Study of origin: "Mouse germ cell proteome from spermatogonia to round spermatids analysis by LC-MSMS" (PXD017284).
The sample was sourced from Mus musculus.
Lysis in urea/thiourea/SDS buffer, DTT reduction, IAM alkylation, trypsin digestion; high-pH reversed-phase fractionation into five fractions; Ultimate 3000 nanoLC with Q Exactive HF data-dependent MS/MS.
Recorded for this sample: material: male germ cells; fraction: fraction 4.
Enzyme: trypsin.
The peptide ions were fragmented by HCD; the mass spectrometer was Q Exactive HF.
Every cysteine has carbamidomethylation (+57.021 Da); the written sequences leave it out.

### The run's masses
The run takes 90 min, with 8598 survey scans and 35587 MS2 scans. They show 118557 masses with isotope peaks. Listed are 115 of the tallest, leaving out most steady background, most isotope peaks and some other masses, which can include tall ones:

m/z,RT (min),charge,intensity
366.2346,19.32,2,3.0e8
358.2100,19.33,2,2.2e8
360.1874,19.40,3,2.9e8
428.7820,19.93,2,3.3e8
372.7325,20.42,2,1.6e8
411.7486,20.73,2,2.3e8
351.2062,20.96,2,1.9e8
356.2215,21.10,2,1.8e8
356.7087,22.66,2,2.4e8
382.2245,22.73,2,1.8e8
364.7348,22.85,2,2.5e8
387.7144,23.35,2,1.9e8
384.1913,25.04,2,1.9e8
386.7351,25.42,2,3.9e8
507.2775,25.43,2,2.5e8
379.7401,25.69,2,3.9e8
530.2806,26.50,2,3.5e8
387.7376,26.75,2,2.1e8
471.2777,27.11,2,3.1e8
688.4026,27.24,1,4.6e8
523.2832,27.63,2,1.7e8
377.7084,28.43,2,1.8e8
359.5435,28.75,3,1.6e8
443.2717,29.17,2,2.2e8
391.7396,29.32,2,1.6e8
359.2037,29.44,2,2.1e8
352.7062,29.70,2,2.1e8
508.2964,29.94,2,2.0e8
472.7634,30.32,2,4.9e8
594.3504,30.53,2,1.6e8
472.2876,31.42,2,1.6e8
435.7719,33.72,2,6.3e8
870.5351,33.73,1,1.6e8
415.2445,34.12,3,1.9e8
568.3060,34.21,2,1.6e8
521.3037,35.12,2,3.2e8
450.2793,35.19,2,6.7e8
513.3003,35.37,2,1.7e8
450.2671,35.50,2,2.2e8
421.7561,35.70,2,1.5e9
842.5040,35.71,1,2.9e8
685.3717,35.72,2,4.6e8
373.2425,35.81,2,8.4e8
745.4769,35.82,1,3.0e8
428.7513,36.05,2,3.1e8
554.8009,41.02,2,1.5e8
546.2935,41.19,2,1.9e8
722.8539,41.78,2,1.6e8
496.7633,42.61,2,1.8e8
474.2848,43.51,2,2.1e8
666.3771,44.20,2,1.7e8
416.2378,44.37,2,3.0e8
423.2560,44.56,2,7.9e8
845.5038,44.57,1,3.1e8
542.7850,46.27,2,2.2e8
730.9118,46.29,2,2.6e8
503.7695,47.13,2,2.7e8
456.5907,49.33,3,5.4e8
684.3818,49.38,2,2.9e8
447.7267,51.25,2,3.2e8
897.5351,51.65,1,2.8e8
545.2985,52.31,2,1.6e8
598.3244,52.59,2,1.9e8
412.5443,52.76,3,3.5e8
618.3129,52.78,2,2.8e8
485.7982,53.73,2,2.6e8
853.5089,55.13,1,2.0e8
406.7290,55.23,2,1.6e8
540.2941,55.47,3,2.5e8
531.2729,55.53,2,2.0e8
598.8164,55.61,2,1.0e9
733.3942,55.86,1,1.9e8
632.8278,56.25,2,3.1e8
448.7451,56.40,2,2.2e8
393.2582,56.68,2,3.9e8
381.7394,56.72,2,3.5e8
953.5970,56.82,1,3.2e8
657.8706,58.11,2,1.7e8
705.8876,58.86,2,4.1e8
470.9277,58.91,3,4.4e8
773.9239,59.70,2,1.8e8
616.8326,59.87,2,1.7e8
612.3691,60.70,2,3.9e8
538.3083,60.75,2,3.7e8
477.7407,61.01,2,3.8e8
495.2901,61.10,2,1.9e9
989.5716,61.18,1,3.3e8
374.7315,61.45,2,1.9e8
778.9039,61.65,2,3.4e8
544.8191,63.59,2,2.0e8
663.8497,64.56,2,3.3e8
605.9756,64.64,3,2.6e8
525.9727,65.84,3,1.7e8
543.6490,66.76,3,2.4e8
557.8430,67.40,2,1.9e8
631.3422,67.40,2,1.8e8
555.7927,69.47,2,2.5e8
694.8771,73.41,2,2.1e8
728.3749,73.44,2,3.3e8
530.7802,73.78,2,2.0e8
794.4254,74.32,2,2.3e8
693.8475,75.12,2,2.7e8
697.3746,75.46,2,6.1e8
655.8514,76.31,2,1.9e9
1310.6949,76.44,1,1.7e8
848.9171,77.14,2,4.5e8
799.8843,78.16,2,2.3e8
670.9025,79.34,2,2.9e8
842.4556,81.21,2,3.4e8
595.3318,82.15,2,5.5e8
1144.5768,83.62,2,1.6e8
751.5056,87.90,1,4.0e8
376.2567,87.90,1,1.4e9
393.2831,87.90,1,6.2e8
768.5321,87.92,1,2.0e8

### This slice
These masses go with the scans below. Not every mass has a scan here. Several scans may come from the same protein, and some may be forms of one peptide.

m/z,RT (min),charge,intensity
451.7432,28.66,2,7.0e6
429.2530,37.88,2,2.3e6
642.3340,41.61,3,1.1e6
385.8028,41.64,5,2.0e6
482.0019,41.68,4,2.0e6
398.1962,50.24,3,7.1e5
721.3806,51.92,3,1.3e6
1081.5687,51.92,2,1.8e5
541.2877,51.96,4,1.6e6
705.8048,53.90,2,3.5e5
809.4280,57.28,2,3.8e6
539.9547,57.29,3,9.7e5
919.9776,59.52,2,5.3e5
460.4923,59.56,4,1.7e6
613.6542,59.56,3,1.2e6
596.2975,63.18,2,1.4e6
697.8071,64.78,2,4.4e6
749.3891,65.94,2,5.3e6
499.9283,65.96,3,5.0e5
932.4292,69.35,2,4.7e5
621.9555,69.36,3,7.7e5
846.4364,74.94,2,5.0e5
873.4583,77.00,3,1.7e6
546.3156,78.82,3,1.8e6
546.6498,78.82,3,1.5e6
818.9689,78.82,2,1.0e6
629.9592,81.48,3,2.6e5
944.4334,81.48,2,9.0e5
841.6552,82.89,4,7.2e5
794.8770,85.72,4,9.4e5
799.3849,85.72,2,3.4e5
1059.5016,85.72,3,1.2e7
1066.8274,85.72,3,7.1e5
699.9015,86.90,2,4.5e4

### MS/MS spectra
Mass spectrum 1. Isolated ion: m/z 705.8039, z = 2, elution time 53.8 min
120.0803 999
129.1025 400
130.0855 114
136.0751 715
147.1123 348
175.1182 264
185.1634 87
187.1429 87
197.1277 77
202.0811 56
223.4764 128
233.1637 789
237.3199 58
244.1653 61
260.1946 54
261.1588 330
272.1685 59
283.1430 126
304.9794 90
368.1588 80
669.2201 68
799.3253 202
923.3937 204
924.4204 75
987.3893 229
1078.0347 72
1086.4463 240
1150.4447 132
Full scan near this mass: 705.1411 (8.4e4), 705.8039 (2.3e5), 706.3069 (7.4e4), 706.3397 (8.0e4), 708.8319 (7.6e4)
Annotated peaks:
  147.1123 y1 +K
  799.3253 y7
  987.3893 y9 +GM
  1150.4447 y10 +Y
  261.1588 b2 +LF
  129.1025 y1-18
  130.0855 y1-17
  923.3937 y9-64
  233.1637 a2
  368.1588 internal-FYG
  120.0803 immonium F
  136.0751 immonium Y
Putative peptide: LFYGMSSEM(+15.99)AMK
Confidence: 0.60
Alternatives: LFYGMSSEMAM(+15.99)K (prob. 0.25)
Positional isomers that this scan does not fully resolve.
Source protein: GMP reductase 2 (Gmpr2, Q99L27)

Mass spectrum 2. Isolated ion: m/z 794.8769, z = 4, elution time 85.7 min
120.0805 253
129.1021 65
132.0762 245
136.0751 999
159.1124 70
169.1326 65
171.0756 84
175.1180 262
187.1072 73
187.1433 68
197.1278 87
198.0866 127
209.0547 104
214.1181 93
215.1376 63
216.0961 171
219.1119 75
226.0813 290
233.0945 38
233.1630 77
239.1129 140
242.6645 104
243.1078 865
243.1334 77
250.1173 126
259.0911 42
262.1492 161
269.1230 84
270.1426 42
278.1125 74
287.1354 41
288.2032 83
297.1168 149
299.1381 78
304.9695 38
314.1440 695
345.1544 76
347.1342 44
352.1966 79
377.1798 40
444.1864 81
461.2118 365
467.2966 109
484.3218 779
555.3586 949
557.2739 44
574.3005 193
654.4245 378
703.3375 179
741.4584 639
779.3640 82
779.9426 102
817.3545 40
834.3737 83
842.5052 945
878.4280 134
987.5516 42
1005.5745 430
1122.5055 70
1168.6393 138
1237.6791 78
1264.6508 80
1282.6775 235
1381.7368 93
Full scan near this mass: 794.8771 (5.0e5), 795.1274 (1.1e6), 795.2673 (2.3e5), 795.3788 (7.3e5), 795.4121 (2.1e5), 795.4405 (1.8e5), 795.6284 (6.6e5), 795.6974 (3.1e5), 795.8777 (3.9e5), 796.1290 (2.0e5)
Annotated peaks:
  175.1180 y1 +R
  288.2032 y2 +L
  484.3218 y4 +PV
  242.6645 y4(2+)
  555.3586 y5 +A
  654.4245 y6 +V
  741.4584 y7 +S
  842.5052 y8 +T
  1005.5745 y9 +Y
  1168.6393 y10 +Y
  1282.6775 y11 +N
  1381.7368 y12 +V
  243.1078 b2 +NQ
  314.1440 b3 +A
  461.2118 b4 +F
  574.3005 b5 +I
  703.3375 b6 +E
  834.3737 b7 +M
  467.2966 y4-17
  987.5516 y9-18
  1264.6508 y11-18
  226.0813 b2-17
  297.1168 b3-17
  444.1864 b4-17
  557.2739 b5-17
  817.3545 b7-17
  159.1124 internal-SV-28
  169.1326 internal-PV-28
  187.1072 internal-SV
  197.1278 internal-PV
  198.0866 internal-NT-18
  214.1181 internal-VN
  215.1376 internal-IE-28
  216.0961 internal-NT
  219.1119 internal-AF
  233.0945 internal-TM
  243.1334 internal-IE
  250.1173 internal-NY-28
  259.0911 internal-EE
  269.1230 internal-ANT-18
  278.1125 internal-NY
  287.1354 internal-ANT
  345.1544 internal-MVN
  347.1342 internal-MNT
  377.1798 internal-VNY
  120.0805 immonium F
  136.0751 immonium Y
Putative peptide: NQAFIEMNTEEAANTMVNYYTSVAPVLR
Confidence: 0.99
Alternatives: n/a
Source protein: Polypyrimidine tract-binding protein 1 (Ptbp1, P17225)

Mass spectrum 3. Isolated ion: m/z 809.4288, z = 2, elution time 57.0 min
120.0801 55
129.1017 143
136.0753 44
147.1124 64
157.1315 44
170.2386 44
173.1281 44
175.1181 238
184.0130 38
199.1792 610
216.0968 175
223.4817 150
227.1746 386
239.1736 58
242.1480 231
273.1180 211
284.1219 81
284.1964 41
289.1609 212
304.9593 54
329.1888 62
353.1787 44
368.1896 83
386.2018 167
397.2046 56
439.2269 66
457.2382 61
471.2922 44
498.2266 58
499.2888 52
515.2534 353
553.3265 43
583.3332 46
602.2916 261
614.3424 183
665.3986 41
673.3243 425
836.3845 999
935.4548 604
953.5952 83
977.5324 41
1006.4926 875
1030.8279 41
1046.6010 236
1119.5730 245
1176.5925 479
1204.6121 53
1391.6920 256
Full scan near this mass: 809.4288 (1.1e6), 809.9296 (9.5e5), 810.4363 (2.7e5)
Annotated peaks:
  175.1181 y1 +R
  289.1609 y2 +N
  515.2534 y4 +PE
  602.2916 y5 +S
  673.3243 y6 +A
  836.3845 y7 +Y
  935.4548 y8 +V
  1006.4926 y9 +A
  1119.5730 y10 +L
  1176.5925 y11 +G
  1391.6920 y13 +SQ
  227.1746 b2 +LL
  499.2888 b5 +SQG
  498.2266 y4-17
  665.3986 b7-18
  199.1792 a2
  471.2922 a5
  216.0968 internal-SQ
  242.1480 internal-GLA
  273.1180 internal-SQG
  284.1964 internal-LAV
  386.2018 internal-LSQG
  136.0753 immonium Y
Putative peptide: LLSQGLAVYASPENR
Confidence: 0.99
Alternatives: n/a
Source protein: Large ribosomal subunit protein bL9m (Mrpl9, Q99N94)

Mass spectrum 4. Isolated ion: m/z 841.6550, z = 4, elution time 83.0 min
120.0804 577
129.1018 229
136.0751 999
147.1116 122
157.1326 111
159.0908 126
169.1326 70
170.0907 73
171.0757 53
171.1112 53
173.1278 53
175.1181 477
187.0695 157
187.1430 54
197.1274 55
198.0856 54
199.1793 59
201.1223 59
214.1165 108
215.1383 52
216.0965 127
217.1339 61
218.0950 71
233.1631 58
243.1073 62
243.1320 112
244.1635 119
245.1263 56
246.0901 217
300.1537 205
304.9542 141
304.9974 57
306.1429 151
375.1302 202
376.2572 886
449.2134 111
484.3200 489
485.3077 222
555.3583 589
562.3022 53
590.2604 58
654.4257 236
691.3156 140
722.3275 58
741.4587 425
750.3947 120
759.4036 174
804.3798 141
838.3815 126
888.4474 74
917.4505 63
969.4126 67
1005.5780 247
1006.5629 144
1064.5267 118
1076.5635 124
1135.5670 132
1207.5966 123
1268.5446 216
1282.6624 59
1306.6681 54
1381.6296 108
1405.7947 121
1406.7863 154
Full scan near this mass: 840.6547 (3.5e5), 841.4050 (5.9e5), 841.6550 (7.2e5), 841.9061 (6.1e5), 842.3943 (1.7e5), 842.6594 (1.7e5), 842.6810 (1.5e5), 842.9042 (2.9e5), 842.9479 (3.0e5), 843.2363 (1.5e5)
Annotated peaks:
  175.1181 y1 +R
  484.3200 y4 +PVL
  555.3583 y5 +A
  654.4257 y6 +V
  741.4587 y7 +S
  1005.5780 y9 +YT
  1282.6624 y11 +NY
  1064.5267 y19(2+)
  759.4036 b7
  888.4474 b8 +E
  169.1326 internal-PV-28
  171.1112 internal-VA
  197.1274 internal-PV
  198.0856 internal-NT-18
  214.1165 internal-VN
  215.1383 internal-IE-28
  216.0965 internal-NT
  218.0950 internal-MN-28
  243.1073 internal-NQ
  243.1320 internal-IE
  246.0901 internal-MN
  375.1302 internal-EMN
  120.0804 immonium F
  136.0751 immonium Y
Putative peptide: GKNQAFIEMNTEEAANTMVNYYTSVAPVLR with an M+2 precursor
Confidence: 0.70
Alternatives: GKNQAFIEMN(+0.98)TEEAANTMVNYYTSVAPVLR with an M+1 precursor (prob. 0.10); GKNQAFIEMNTEEAAN(+0.98)TMVNYYTSVAPVLR with an M+1 precursor (prob. 0.05)
The extra dalton could be deamidation or an isotope peak.
Source protein: Polypyrimidine tract-binding protein 1 (Ptbp1, P17225)

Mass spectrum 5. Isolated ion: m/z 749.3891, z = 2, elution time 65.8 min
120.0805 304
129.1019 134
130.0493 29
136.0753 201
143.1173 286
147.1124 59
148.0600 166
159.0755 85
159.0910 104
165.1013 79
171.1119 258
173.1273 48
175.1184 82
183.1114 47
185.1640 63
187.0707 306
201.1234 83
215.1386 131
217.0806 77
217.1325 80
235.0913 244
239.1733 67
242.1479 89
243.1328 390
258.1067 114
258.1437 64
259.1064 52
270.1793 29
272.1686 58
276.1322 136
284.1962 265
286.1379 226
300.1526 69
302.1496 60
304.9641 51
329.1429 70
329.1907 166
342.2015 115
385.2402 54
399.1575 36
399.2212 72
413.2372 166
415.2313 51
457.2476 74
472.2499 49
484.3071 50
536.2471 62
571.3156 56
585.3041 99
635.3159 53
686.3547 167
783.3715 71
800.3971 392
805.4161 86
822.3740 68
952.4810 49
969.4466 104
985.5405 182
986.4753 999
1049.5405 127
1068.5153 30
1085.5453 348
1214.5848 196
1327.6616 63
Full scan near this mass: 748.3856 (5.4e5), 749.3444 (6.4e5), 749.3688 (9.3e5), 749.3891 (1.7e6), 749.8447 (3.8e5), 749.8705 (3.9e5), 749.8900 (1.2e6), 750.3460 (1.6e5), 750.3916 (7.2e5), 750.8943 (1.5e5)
Annotated peaks:
  175.1184 y1 +R
  272.1686 y2 +P
  329.1907 y3 +G
  457.2476 y4 +Q
  585.3041 y5 +Q
  686.3547 y6 +T
  800.3971 y7 +N
  986.4753 y8 +W
  1085.5453 y9 +V
  1214.5848 y10 +E
  1327.6616 y11 +L
  171.1119 b2 +GI
  284.1962 b3 +L
  413.2372 b4 +E
  783.3715 y7-17
  969.4466 y8-17
  1068.5153 y9-17
  143.1173 a2
  385.2402 a4
  215.1386 internal-LE-28
  243.1328 internal-LE
  342.2015 internal-LEV
  159.0910 immonium W
Putative peptide: GILEVWNTQQGPR
Confidence: 0.99
Alternatives: n/a
Source protein: Rab3 GTPase-activating protein non-catalytic subunit (Rab3gap2, Q8BMG7)
Likely interfering peptide: GEVYPFGIVGM(+15.99)ANK (2+), giving y1 147.1124, b2 187.0707, b3 286.1379, y5 536.2471, y6 635.3159, y8 805.4161, y9 952.4810, y10 1049.5405

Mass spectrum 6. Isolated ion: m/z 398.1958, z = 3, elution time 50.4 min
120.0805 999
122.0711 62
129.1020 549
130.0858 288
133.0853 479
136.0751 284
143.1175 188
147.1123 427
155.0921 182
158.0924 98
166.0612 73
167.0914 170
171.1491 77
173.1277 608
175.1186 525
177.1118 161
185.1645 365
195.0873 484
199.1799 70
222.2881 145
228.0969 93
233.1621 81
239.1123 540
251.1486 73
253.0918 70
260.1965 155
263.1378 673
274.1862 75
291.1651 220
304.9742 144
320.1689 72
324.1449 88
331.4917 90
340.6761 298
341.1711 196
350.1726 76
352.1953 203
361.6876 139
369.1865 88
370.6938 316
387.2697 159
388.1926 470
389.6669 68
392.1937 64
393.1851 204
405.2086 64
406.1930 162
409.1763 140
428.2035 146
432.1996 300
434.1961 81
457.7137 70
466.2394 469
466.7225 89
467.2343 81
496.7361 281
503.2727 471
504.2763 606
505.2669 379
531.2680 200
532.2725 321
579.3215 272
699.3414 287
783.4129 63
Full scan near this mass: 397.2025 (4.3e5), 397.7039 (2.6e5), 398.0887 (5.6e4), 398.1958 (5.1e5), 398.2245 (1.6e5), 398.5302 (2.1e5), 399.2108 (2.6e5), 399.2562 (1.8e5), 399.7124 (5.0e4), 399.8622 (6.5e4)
Annotated peaks: none
Putative peptide: no confident match

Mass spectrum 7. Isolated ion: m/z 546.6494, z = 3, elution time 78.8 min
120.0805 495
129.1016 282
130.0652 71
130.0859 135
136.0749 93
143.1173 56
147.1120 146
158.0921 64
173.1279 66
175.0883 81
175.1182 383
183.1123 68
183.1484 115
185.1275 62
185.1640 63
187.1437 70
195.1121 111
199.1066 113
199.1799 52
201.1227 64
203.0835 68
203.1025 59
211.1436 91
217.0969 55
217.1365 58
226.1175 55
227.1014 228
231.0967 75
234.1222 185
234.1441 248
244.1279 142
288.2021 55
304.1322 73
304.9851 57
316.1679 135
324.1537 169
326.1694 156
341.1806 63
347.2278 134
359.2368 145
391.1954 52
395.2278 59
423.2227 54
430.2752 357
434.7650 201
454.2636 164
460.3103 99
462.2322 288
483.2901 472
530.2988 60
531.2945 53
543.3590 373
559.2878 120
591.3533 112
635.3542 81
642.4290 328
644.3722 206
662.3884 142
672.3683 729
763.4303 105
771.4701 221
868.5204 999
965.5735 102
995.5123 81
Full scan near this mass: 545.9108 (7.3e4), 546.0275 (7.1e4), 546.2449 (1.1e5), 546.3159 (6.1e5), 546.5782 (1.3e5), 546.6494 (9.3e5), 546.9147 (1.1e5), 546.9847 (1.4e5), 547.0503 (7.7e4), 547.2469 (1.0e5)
Annotated peaks:
  175.1182 y1 +R
  288.2021 y2 +L
  359.2368 y3 +A
  430.2752 y4 +A
  543.3590 y5 +L
  642.4290 y6 +V
  771.4701 y7 +E
  868.5204 y8 +P
  434.7650 y8(2+)
  965.5735 y9 +P
  483.2901 y9(2+)
  244.1279 b2 +KD
  391.1954 b3 +F
  462.2322 b4 +A
  559.2878 b5 +P
  672.3683 b6 +L
  995.5123 b9 +PPE
  158.0921 y1-17
  226.1175 b2-18
  227.1014 b2-17
  644.3722 a6
  183.1484 internal-PL-28
  185.1275 internal-LA
  195.1121 internal-PP
  211.1436 internal-PL
  324.1537 internal-PPE
  326.1694 internal-PEV
  423.2227 internal-PPEV
  120.0805 immonium F
Putative peptide: KDFAPLPPEVLAALR with an M+1 precursor
Confidence: 0.99
Alternatives: n/a
Source protein: Origin recognition complex subunit 1 (Orc1, Q9Z1N2)

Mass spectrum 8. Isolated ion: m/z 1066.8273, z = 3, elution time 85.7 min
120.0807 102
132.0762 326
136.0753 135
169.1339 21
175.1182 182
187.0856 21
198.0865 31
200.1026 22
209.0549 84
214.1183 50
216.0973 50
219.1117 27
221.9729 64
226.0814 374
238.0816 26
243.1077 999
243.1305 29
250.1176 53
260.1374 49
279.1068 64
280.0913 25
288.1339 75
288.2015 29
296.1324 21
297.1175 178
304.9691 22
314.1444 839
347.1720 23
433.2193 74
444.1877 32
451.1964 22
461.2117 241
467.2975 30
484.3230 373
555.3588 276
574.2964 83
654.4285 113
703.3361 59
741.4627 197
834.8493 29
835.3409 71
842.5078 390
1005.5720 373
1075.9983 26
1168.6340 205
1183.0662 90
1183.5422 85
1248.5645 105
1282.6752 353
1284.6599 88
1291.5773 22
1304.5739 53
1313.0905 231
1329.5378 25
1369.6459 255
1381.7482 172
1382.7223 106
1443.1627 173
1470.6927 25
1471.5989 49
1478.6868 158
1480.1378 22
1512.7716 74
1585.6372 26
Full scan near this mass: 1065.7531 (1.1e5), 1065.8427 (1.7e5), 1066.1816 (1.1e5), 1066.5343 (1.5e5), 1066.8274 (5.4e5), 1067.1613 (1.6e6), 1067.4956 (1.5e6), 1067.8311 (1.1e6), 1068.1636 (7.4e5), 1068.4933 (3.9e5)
Relative to scan 2, the neutral mass is about 21.98 Da heavier. The peaks in common include scan 2's y5, y6, y7, y8, y9, y10, y11 and y12.
Annotated peaks:
  175.1182 y1 +R
  288.2015 y2 +L
  484.3230 y4 +PV
  555.3588 y5 +A
  654.4285 y6 +V
  741.4627 y7 +S
  842.5078 y8 +T
  1005.5720 y9 +Y
  1168.6340 y10 +Y
  1282.6752 y11 +N
  1381.7482 y12 +V
  1512.7716 y13 +M
  1183.0662 y21(2+)
  1248.5645 y22(2+) +M
  1313.0905 y23(2+) +E
  1369.6459 y24(2+) +I
  1443.1627 y25(2+) +F
  1478.6868 y26(2+) +A
  243.1077 b2 +NQ
  314.1444 b3 +A
  461.2117 b4 +F
  574.2964 b5 +I
  703.3361 b6 +E
  1329.5378 b11
  1471.5989 b13 +AA
  1585.6372 b14 +N
  467.2975 y4-17
  1304.5739 y23-17(2+)
  226.0814 b2-17
  296.1324 b3-18
  297.1175 b3-17
  444.1877 b4-17
  433.2193 a4
  198.0865 internal-NT-18
  200.1026 internal-QA
  214.1183 internal-VN
  216.0973 internal-NT
  219.1117 internal-AF
  243.1305 internal-IE
  347.1720 internal-QAF
  120.0807 immonium F
  136.0753 immonium Y
Putative peptide: NQAFIEMNTEEAANTMVNYYTSVAPVLR plus a sodium ion in place of a proton (+21.982 Da), site not determined
Confidence: 0.90
Alternatives: n/a
Source protein: Polypyrimidine tract-binding protein 1 (Ptbp1, P17225)

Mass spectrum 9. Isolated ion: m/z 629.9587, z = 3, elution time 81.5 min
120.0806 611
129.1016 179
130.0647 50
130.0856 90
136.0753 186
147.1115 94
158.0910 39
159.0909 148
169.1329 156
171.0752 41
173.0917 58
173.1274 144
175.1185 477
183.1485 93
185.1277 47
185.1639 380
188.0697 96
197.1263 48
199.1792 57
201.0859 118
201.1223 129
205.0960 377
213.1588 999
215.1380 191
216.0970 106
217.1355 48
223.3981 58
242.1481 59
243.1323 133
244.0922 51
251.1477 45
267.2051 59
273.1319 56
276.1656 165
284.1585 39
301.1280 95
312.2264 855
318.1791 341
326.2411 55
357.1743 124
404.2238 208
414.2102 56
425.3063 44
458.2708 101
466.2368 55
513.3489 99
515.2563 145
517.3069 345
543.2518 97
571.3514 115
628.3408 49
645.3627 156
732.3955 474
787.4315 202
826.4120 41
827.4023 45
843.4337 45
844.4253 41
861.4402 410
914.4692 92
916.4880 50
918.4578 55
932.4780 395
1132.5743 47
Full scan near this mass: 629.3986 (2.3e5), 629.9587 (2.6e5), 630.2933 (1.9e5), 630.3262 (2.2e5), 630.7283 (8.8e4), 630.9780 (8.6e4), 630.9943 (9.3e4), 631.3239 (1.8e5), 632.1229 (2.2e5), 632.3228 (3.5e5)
Annotated peaks:
  175.1185 y1 +R
  458.2708 y4 +SPV
  571.3514 y5 +L
  787.4315 y7 +SE
  918.4578 y8 +M
  158.0910 y1-17
  120.0806 immonium F
Putative peptide: SCQFVSNFMSELSPVR
Confidence: 0.90
Alternatives: n/a
Source protein: Mini-chromosome maintenance complex-binding protein (Mcmbp, Q8R3C0)
Likely interfering peptide: LENWITSLAESQLQTR (3+), giving b2 243.1323, y2 276.1656, b3 357.1743, y3 404.2238, y4 517.3069, b4 543.2518, y5 645.3627, y6 732.3955, y7 861.4402, y8 932.4780

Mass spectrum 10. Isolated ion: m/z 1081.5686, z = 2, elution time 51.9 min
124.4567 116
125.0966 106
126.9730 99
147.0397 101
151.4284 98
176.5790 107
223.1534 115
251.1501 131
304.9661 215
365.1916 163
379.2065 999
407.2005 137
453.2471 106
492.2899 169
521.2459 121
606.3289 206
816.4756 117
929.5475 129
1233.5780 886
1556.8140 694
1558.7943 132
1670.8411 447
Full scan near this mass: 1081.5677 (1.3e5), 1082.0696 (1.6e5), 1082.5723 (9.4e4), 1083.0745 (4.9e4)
Annotated peaks:
  1233.5780 y10
  1556.8140 y13 +PLL
  1670.8411 y14 +N
  379.2065 b3 +LQH
  492.2899 b4 +I
  606.3289 b5 +N
  816.4756 b7 +PL
  929.5475 b8 +L
  223.1534 internal-HI-28
  251.1501 internal-HI
  365.1916 internal-HIN
Putative peptide: LQHINPLLPTCLNKEESR
Confidence: 0.90
Alternatives: n/a
Source protein: Mini-chromosome maintenance complex-binding protein (Mcmbp, Q8R3C0)

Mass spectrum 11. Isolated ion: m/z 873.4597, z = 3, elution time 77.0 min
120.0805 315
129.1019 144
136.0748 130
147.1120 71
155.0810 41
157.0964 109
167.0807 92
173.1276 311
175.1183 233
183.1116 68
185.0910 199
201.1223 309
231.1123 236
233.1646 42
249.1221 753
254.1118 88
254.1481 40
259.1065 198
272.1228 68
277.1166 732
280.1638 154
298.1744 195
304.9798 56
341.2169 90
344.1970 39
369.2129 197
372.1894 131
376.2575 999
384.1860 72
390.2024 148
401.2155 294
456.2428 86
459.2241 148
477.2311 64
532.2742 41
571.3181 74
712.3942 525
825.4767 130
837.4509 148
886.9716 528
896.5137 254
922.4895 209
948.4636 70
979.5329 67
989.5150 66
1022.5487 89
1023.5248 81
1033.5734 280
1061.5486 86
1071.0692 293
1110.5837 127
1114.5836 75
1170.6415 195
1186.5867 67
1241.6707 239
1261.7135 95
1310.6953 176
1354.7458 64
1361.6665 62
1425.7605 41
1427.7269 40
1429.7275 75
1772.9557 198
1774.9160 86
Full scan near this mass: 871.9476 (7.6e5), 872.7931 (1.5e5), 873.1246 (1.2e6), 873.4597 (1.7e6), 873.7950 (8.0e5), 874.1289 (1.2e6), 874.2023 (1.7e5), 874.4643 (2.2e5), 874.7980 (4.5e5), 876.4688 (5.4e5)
Annotated peaks:
  175.1183 y1 +R
  401.2155 y3 +PE
  712.3942 y6 +PTI
  825.4767 y7 +L
  896.5137 y8 +A
  1033.5734 y9 +H
  1170.6415 y10 +H
  1241.6707 y11 +A
  1354.7458 y12 +I
  886.9716 y16(2+)
  922.4895 y17(2+) +A
  1022.5487 y19(2+) +SL
  1071.0692 y20(2+) +P
  1114.5836 y21(2+) +S
  277.1166 b2 +EF
  390.2024 b3 +L
  477.2311 b4 +S
  384.1860 y3-17
  259.1065 b2-18
  372.1894 b3-18
  459.2241 b4-18
  1429.7275 b14-18
  249.1221 a2
  157.0964 internal-SP-28
  167.0807 internal-SP-18
  173.1276 internal-LS-28
  183.1116 internal-LS-18
  185.0910 internal-SP
  201.1223 internal-LS
  254.1118 internal-SPS-18
  272.1228 internal-SPS
  280.1638 internal-LSP-18
  298.1744 internal-LSP
  369.2129 internal-PSLA
  532.2742 internal-PYSAI
  120.0805 immonium F
  136.0748 immonium Y
Putative peptide: EFLSPSLAPYSAIAHHALPTIPER with an M+1 precursor
Confidence: 0.99
Alternatives: n/a
Source protein: Unconventional prefoldin RPB5 interactor (Uri1, Q3TLD5)

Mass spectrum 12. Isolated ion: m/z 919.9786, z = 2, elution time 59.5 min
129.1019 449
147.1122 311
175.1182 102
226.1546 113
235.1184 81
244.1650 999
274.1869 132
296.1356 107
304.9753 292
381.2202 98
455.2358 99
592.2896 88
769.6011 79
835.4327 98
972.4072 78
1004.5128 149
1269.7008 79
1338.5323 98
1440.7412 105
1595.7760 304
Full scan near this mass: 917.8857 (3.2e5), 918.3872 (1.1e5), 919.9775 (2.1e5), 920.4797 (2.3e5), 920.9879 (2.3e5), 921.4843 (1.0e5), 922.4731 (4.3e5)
Annotated peaks:
  147.1122 y1 +K
  244.1650 y2 +P
  381.2202 y3 +H
  835.4327 y7
  1004.5128 b8
  1595.7760 b13
  129.1019 y1-18
  226.1546 y2-18
  455.2358 b4-18
  1440.7412 b12-18
  235.1184 internal-HP
Putative peptide: EPVFEFVRPPPYHPK
Confidence: 0.90
Alternatives: n/a
Source protein: Large ribosomal subunit protein mL38 (Mrpl38, Q8K2M0)

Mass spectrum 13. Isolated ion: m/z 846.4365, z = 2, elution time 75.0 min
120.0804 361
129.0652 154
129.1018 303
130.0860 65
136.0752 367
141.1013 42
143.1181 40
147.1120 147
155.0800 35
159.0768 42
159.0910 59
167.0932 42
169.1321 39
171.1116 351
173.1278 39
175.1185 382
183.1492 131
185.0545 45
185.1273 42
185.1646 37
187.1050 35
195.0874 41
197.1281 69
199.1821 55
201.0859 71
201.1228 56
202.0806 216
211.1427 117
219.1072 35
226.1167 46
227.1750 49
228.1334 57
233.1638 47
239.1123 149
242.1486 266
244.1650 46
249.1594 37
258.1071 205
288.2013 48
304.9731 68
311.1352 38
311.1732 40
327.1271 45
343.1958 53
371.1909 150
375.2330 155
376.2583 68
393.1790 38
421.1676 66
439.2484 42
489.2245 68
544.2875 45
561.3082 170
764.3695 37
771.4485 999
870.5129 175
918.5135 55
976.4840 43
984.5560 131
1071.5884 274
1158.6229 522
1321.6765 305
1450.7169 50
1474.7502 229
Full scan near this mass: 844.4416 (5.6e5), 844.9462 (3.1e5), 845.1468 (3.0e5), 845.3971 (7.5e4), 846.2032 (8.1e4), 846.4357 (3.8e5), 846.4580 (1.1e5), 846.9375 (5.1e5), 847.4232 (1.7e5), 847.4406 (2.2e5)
Annotated peaks:
  175.1185 y1 +R
  288.2013 y2 +L
  375.2330 y3 +S
  561.3082 y4 +W
  771.4485 y6 +PI
  870.5129 y7 +V
  984.5560 y8 +N
  1071.5884 y9 +S
  1158.6229 y10 +S
  1321.6765 y11 +Y
  1450.7169 y12 +E
  171.1116 b2 +IG
  242.1486 b3 +A
  371.1909 b4 +E
  544.2875 y4-17
  143.1181 a2
  343.1958 a4
  129.0652 internal-GA
  169.1321 internal-VP-28
  173.1278 internal-SL-28
  183.1492 internal-PI-28
  197.1281 internal-VP
  201.0859 internal-AE
  201.1228 internal-SL
  202.0806 internal-SN
  211.1427 internal-PI
  258.1071 internal-GAE
  421.1676 internal-GAEY
  136.0752 immonium Y
  159.0910 immonium W
Putative peptide: IGAEYSSNVPIWSLR
Confidence: 0.99
Alternatives: n/a
Source protein: Protein O-mannosyl-transferase 1 (Pomt1, Q8R2R1)

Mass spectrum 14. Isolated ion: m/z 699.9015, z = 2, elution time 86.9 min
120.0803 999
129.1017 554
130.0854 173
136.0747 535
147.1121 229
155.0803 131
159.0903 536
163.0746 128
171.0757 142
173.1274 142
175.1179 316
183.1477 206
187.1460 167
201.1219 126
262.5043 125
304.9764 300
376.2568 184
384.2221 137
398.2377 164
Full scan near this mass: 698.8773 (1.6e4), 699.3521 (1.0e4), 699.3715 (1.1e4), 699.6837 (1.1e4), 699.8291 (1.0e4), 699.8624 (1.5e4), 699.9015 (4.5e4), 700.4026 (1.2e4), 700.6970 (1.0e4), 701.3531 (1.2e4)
Annotated peaks: none
Putative peptide: no confident match

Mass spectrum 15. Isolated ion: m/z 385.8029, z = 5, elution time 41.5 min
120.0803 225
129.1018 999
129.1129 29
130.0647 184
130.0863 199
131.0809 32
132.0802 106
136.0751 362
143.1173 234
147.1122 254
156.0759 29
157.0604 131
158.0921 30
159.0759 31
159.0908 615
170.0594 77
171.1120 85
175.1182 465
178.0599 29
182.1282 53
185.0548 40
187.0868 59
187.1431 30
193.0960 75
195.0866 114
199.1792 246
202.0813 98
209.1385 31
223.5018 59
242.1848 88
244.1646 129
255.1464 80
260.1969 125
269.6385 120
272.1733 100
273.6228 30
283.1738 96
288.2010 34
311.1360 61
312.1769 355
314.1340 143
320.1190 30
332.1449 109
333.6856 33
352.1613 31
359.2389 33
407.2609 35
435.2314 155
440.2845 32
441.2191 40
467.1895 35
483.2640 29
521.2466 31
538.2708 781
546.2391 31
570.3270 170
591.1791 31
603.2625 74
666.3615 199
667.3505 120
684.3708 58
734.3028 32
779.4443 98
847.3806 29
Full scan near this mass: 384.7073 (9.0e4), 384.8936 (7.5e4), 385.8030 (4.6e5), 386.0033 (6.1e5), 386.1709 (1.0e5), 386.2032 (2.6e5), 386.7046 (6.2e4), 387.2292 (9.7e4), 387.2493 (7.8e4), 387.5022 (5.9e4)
Annotated peaks:
  175.1182 y1 +R
  312.1769 y2 +H
  441.2191 y3 +E
  538.2708 y4 +P
  269.6385 y4(2+)
  666.3615 y5 +K
  333.6856 y5(2+)
  779.4443 y6 +L
  483.2640 y7(2+) +W
  158.0921 y1-17
  521.2466 y4-17
  199.1792 a2
  332.1449 internal-GHH
  352.1613 internal-HVN(+0.98)
  129.1129 immonium R
  159.0908 immonium W
Putative peptide: LLGHHVN(+0.98)GMWLKPEHR
Confidence: 0.90
Alternatives: n/a
Source protein: Aldehyde dehydrogenase family 16 member A1 (Aldh16a1, Q571I9)

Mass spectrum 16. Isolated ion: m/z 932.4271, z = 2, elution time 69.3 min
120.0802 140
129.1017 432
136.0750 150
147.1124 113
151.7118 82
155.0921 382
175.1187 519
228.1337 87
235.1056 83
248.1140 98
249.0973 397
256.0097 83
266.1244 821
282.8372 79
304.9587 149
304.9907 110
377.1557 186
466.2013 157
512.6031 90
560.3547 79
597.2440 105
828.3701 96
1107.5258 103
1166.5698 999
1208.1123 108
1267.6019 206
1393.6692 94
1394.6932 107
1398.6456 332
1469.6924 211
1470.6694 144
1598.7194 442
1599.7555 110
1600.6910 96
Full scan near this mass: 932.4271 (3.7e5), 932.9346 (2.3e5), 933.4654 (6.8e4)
Annotated peaks:
  175.1187 y1 +R
  828.3701 y6
  1166.5698 y10
  1267.6019 y11 +T
  1398.6456 y12 +M
  1469.6924 y13 +A
  1598.7194 y14 +E
  266.1244 b2 +HQ
  466.2013 b4 +EA
  597.2440 b5 +M
  1107.5258 b11
  248.1140 b2-18
  249.0973 b2-17
  377.1557 b3-18
  120.0802 immonium F
Putative peptide: HQEAMTPAGLAFFQCR
Confidence: 0.99
Alternatives: n/a
Source protein: Large ribosomal subunit protein mL38 (Mrpl38, Q8K2M0)

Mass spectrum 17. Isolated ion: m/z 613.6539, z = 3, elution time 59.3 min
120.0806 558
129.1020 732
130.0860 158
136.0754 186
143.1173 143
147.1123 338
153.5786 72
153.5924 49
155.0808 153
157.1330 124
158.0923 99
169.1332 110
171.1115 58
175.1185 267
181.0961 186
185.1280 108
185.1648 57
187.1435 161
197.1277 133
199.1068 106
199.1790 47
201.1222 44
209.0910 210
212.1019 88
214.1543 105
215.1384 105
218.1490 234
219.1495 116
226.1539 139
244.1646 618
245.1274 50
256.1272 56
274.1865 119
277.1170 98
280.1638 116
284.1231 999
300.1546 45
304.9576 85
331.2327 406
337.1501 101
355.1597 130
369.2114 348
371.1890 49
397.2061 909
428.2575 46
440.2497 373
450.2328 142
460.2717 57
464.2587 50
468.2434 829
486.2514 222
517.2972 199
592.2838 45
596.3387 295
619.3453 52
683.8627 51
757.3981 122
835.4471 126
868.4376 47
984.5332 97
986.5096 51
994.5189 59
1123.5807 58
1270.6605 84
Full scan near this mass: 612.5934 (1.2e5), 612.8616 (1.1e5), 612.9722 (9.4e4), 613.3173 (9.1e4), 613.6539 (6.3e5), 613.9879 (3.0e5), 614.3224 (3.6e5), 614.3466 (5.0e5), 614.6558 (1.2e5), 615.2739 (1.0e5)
The same neutral mass as scan 12, at another charge and at about the same time. The peaks in common include that scan's y1, y2 and y7.
Annotated peaks:
  147.1123 y1 +K
  244.1646 y2 +P
  835.4471 y7
  619.3453 y10(2+) +FVR
  683.8627 y11(2+) +E
  757.3981 y12(2+) +F
  129.1020 y1-18
  130.0860 y1-17
  226.1539 y2-18
  209.0910 b2-18
  986.5096 b8-18
  199.1068 a2
  592.2838 internal-PPPYH
  120.0806 immonium F
  136.0754 immonium Y
Putative peptide: EPVFEFVRPPPYHPK
Confidence: 0.90
Alternatives: n/a
Source protein: Large ribosomal subunit protein mL38 (Mrpl38, Q8K2M0)

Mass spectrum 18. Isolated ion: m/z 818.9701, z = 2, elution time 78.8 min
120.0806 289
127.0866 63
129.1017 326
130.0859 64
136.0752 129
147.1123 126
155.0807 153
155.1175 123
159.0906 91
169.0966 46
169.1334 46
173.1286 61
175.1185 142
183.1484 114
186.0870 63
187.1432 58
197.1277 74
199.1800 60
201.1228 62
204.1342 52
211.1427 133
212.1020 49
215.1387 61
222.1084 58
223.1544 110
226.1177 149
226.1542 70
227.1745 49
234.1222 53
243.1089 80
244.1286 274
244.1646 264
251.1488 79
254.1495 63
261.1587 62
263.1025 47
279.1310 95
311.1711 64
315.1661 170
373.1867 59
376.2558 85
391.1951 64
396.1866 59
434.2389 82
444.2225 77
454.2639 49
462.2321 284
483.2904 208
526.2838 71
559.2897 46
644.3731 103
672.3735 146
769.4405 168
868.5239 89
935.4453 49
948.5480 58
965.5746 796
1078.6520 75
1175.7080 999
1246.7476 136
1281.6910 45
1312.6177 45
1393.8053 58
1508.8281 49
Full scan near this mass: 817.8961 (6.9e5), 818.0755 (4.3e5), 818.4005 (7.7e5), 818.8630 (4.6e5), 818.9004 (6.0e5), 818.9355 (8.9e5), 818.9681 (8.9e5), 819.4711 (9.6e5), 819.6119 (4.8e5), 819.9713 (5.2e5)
Annotated peaks:
  175.1185 y1 +R
  868.5239 y8
  965.5746 y9 +P
  483.2904 y9(2+)
  1078.6520 y10 +L
  1175.7080 y11 +P
  1246.7476 y12 +A
  1393.8053 y13 +F
  1508.8281 y14 +D
  244.1286 b2 +KD
  391.1951 b3 +F
  462.2321 b4 +A
  559.2897 b5 +P
  672.3735 b6 +L
  948.5480 y9-17
  226.1177 b2-18
  373.1867 b3-18
  444.2225 b4-18
  434.2389 a4
  644.3731 a6
  169.0966 internal-AP
  183.1484 internal-PL-28
  211.1427 internal-PL
  263.1025 internal-DF
  120.0806 immonium F
Putative peptide: KDFAPLPPEVLAALR
Confidence: 0.99
Alternatives: n/a
Source protein: Origin recognition complex subunit 1 (Orc1, Q9Z1N2)

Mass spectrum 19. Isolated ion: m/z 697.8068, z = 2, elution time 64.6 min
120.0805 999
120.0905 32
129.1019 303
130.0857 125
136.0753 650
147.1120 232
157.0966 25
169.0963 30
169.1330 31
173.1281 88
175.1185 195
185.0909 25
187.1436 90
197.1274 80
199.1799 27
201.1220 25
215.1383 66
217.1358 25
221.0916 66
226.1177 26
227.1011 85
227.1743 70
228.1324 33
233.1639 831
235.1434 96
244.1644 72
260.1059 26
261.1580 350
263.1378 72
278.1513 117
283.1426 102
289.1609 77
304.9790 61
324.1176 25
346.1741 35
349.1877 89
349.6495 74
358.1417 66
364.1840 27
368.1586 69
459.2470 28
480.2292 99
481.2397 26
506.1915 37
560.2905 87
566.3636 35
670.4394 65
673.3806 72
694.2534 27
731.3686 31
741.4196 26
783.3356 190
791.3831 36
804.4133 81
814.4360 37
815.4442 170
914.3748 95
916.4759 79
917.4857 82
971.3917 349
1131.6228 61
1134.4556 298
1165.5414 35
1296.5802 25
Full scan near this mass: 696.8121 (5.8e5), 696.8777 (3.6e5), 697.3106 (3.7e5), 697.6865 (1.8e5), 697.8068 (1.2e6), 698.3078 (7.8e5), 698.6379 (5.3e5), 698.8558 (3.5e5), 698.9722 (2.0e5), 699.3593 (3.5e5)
Annotated peaks:
  147.1120 y1 +K
  278.1513 y2 +M
  349.1877 y3 +A
  480.2292 y4 +M
  783.3356 y7 +SSE
  914.3748 y8 +M
  971.3917 y9 +G
  1134.4556 y10 +Y
  261.1580 b2 +LF
  481.2397 b4 +YG
  129.1019 y1-18
  130.0857 y1-17
  233.1639 a2
  221.0916 internal-YG
  368.1586 internal-FYG
  120.0805 immonium F
  136.0753 immonium Y
Putative peptide: LFYGMSSEMAMK
Confidence: 0.99
Alternatives: n/a
Source protein: GMP reductase 2 (Gmpr2, Q99L27)

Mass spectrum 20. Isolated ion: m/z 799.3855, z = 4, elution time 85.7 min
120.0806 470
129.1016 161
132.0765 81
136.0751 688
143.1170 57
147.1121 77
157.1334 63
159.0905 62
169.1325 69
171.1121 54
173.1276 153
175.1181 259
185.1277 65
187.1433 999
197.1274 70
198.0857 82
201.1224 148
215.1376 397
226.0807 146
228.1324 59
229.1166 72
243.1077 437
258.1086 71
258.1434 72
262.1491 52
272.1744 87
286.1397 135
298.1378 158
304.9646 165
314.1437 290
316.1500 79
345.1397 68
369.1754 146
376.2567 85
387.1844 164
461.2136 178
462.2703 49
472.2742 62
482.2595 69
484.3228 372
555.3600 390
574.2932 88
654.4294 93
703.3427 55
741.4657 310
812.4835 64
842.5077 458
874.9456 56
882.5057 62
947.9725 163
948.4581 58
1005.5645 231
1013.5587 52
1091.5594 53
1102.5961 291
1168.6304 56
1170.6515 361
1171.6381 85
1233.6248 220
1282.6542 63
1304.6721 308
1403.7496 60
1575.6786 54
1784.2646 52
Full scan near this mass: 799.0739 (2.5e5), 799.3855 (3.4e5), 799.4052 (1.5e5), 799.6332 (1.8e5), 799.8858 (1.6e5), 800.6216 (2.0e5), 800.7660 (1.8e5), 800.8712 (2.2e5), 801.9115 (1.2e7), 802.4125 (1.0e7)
Annotated peaks:
  175.1181 y1 +R
  484.3228 y4 +PVL
  555.3600 y5 +A
  654.4294 y6 +V
  741.4657 y7 +S
  842.5077 y8 +T
  1005.5645 y9 +Y
  1168.6304 y10 +Y
  1282.6542 y11 +N
  243.1077 b2 +NQ
  314.1437 b3 +A
  461.2136 b4 +F
  574.2932 b5 +I
  703.3427 b6 +E
  226.0807 b2-17
  143.1170 internal-VA-28
  169.1325 internal-PV-28
  171.1121 internal-VA
  197.1274 internal-PV
  258.1434 internal-SVA
  345.1397 internal-NTE
  120.0806 immonium F
  136.0751 immonium Y
Putative peptide: NQAFIEMNTEEAANTM(+15.99)VNYYTSVAPVLR with an M+2 precursor
Confidence: 0.45
Alternatives: NQAFIEM(+15.99)NTEEAANTMVNYYTSVAPVLR with an M+2 precursor (prob. 0.40)
Positional isomers that this scan does not fully resolve.
Source protein: Polypyrimidine tract-binding protein 1 (Ptbp1, P17225), if the peptide is right

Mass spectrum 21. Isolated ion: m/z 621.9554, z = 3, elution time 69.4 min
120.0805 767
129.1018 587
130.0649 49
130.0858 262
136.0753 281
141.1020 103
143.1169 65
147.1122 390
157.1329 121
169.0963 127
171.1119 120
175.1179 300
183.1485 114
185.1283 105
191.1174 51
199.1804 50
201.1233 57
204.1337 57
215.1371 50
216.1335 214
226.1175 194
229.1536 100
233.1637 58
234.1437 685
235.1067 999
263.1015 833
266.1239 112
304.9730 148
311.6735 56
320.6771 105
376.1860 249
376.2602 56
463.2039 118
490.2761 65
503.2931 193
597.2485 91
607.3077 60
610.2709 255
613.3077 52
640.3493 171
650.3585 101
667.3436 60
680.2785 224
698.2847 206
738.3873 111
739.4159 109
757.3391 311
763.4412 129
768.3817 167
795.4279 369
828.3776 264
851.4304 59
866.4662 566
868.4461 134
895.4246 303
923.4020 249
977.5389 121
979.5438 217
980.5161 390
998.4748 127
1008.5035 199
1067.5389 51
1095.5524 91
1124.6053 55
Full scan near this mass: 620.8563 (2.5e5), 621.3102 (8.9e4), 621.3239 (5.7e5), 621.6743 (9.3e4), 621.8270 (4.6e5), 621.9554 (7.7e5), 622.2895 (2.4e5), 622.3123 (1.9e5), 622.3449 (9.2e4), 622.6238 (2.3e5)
Same neutral mass as scan 16, at another charge and at about the same time. The peaks in common include scan 16's b2, b5, y1 and y6.
Annotated peaks:
  175.1179 y1 +R
  463.2039 y3 +QC
  610.2709 y4 +F
  757.3391 y5 +F
  828.3776 y6 +A
  998.4748 y8 +GL
  266.1239 b2 +HQ
  597.2485 b5 +EAM
  698.2847 b6 +T
  923.4020 b9 +PAG
  680.2785 b6-18
  226.1175 internal-PAG
  120.0805 immonium F
Putative peptide: HQEAMTPAGLAFFQCR
Confidence: 0.99
Alternatives: n/a
Source protein: Large ribosomal subunit protein mL38 (Mrpl38, Q8K2M0)

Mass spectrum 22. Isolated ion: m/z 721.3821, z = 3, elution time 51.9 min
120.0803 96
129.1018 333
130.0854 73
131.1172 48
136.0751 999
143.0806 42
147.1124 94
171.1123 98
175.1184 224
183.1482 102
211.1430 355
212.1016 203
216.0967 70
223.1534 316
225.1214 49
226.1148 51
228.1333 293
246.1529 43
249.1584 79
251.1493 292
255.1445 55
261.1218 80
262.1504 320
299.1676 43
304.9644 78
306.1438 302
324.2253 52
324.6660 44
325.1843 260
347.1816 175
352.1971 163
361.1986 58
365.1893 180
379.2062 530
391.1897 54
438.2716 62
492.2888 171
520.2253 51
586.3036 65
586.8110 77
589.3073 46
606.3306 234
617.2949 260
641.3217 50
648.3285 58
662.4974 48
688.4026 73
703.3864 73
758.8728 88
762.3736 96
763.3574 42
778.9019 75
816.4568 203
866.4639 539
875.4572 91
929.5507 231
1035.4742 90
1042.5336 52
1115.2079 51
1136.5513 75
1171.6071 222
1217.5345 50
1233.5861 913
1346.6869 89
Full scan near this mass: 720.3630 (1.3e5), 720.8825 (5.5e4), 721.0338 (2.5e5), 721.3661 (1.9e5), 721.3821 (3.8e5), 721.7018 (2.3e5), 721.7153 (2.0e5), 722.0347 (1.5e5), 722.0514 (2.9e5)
Same neutral mass as scan 10, at another charge and at about the same time. Shared peaks include that scan's b3, b4, b5, b7, b8 and y10.
Annotated peaks:
  175.1184 y1 +R
  262.1504 y2 +S
  391.1897 y3 +E
  648.3285 y5 +KE
  324.6660 y5(2+)
  762.3736 y6 +N
  875.4572 y7 +L
  1035.4742 y8 +C
  1136.5513 y9 +T
  1233.5861 y10 +P
  617.2949 y10(2+)
  1346.6869 y11 +L
  778.9019 y13(2+) +PL
  379.2062 b3 +LQH
  492.2888 b4 +I
  606.3306 b5 +N
  703.3864 b6 +P
  352.1971 b6(2+)
  816.4568 b7 +L
  929.5507 b8 +L
  225.1214 b2-17
  361.1986 b3-18
  589.3073 b5-17
  324.2253 internal-PLL
  325.1843 internal-INP
  365.1893 internal-HIN
  438.2716 internal-INPL
Putative peptide: LQHINPLLPTCLNKEESR
Confidence: 0.99
Alternatives: n/a
Source protein: Mini-chromosome maintenance complex-binding protein (Mcmbp, Q8R3C0)

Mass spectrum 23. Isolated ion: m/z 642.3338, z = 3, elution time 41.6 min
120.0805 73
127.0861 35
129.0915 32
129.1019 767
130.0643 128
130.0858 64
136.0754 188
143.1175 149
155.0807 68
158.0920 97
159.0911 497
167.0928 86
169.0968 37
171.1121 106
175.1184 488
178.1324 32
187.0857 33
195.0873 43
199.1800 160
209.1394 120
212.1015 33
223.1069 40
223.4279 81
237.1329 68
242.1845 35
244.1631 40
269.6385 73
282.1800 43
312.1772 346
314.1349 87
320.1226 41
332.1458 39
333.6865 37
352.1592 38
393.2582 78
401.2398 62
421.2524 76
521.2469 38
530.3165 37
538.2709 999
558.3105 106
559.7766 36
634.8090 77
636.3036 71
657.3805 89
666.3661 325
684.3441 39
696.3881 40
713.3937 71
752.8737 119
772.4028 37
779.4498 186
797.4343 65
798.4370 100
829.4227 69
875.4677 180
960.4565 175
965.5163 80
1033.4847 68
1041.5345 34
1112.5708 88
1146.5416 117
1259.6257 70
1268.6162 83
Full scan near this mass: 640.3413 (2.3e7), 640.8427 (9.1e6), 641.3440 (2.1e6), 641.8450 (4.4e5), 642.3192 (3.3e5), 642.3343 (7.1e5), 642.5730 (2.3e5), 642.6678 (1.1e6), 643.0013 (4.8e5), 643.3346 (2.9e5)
The same neutral mass as scan 15, at another charge and at about the same time. Shared peaks include that scan's y1, y2, y4, y4(2+), y5, y5(2+) and y6.
Annotated peaks:
  175.1184 y1 +R
  312.1772 y2 +H
  538.2709 y4 +PE
  269.6385 y4(2+)
  666.3661 y5 +K
  333.6865 y5(2+)
  779.4498 y6 +L
  965.5163 y7 +W
  1268.6162 y10 +N(+0.98)GM
  634.8090 y10(2+)
  684.3441 y11(2+) +V
  752.8737 y12(2+) +H
  421.2524 b4
  558.3105 b5 +H
  657.3805 b6 +V
  772.4028 b7 +N(+0.98)
  829.4227 b8 +G
  960.4565 b9 +M
  1146.5416 b10 +W
  1259.6257 b11 +L
  158.0920 y1-17
  521.2469 y4-17
  199.1800 a2
  393.2582 a4
  530.3165 a5
  143.1175 internal-LG-28
  167.0928 internal-GH-28
  171.1121 internal-LG
  195.0873 internal-GH
  209.1394 internal-HV-28
  237.1329 internal-HV
  242.1845 internal-LK
  332.1458 internal-GHH
  352.1592 internal-HVN(+0.98)
  159.0911 immonium W
Putative peptide: LLGHHVN(+0.98)GMWLKPEHR
Confidence: 0.98
Alternatives: n/a
Source protein: Aldehyde dehydrogenase family 16 member A1 (Aldh16a1, Q571I9)

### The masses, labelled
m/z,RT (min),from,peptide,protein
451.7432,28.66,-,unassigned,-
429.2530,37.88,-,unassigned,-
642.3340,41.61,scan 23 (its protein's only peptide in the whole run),LLGHHVN(+0.98)GMWLKPEHR,Aldh16a1 (rests on one peptide)
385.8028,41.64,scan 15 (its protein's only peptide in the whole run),LLGHHVN(+0.98)GMWLKPEHR,Aldh16a1 (rests on one peptide)
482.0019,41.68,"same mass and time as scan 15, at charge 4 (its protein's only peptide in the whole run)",LLGHHVN(+0.98)GMWLKPEHR,Aldh16a1 (rests on one peptide)
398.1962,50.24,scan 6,unassigned,-
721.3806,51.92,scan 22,LQHINPLLPTCLNKEESR,Mcmbp
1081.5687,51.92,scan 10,LQHINPLLPTCLNKEESR,Mcmbp
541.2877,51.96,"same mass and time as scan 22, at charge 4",LQHINPLLPTCLNKEESR,Mcmbp
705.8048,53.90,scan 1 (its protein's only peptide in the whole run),LFYGMSSEM(+15.99)AMK (site uncertain),Gmpr2 (rests on one peptide)
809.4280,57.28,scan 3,LLSQGLAVYASPENR,Mrpl9
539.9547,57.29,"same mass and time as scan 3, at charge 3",LLSQGLAVYASPENR,Mrpl9
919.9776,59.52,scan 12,EPVFEFVRPPPYHPK,Mrpl38
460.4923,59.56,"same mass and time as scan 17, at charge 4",EPVFEFVRPPPYHPK,Mrpl38
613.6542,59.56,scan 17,EPVFEFVRPPPYHPK,Mrpl38
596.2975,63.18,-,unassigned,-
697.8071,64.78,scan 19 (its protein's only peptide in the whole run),LFYGMSSEMAMK,Gmpr2 (rests on one peptide)
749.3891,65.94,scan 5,GILEVWNTQQGPR,Rab3gap2
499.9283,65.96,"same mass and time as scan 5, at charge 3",GILEVWNTQQGPR,Rab3gap2
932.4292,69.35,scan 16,HQEAMTPAGLAFFQCR,Mrpl38
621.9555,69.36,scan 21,HQEAMTPAGLAFFQCR,Mrpl38
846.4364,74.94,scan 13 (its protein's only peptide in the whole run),IGAEYSSNVPIWSLR,Pomt1 (rests on one peptide)
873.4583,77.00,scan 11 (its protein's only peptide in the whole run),EFLSPSLAPYSAIAHHALPTIPER with an M+1 precursor,Uri1 (rests on one peptide)
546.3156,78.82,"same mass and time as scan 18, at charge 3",KDFAPLPPEVLAALR,Orc1
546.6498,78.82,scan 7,KDFAPLPPEVLAALR with an M+1 precursor,Orc1
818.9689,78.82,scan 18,KDFAPLPPEVLAALR,Orc1
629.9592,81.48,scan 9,SCQFVSNFMSELSPVR,Mcmbp
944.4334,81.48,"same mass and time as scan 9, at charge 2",SCQFVSNFMSELSPVR,Mcmbp
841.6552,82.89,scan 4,GKNQAFIEMNTEEAANTMVNYYTSVAPVLR with an M+2 precursor (uncertain),Ptbp1
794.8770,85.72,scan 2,NQAFIEMNTEEAANTMVNYYTSVAPVLR,Ptbp1
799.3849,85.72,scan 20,NQAFIEMNTEEAANTM(+15.99)VNYYTSVAPVLR with an M+2 precursor (only a guess),"Ptbp1, if the peptide is right"
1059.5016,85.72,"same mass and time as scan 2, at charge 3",NQAFIEMNTEEAANTMVNYYTSVAPVLR,Ptbp1
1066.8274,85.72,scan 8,"NQAFIEMNTEEAANTMVNYYTSVAPVLR plus a sodium ion in place of a proton (+21.982 Da), site not determined",Ptbp1
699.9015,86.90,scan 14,unassigned,-

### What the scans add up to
- Scans 2, 4 and 8: 2 peptides of Polypyrimidine tract-binding protein 1 (Ptbp1, P17225). These scans cover residues 92-121 of its 555 residues. Scan 20 may belong here too.
- Scans 9, 10 and 22: 2 peptides of Mini-chromosome maintenance complex-binding protein (Mcmbp, Q8R3C0). These scans cover residues 315-348 of its 642 residues.
- Scans 12, 16, 17 and 21: 2 peptides of Large ribosomal subunit protein mL38 (Mrpl38, Q8K2M0). These scans cover residues 307-322 and 339-353 of its 380 residues.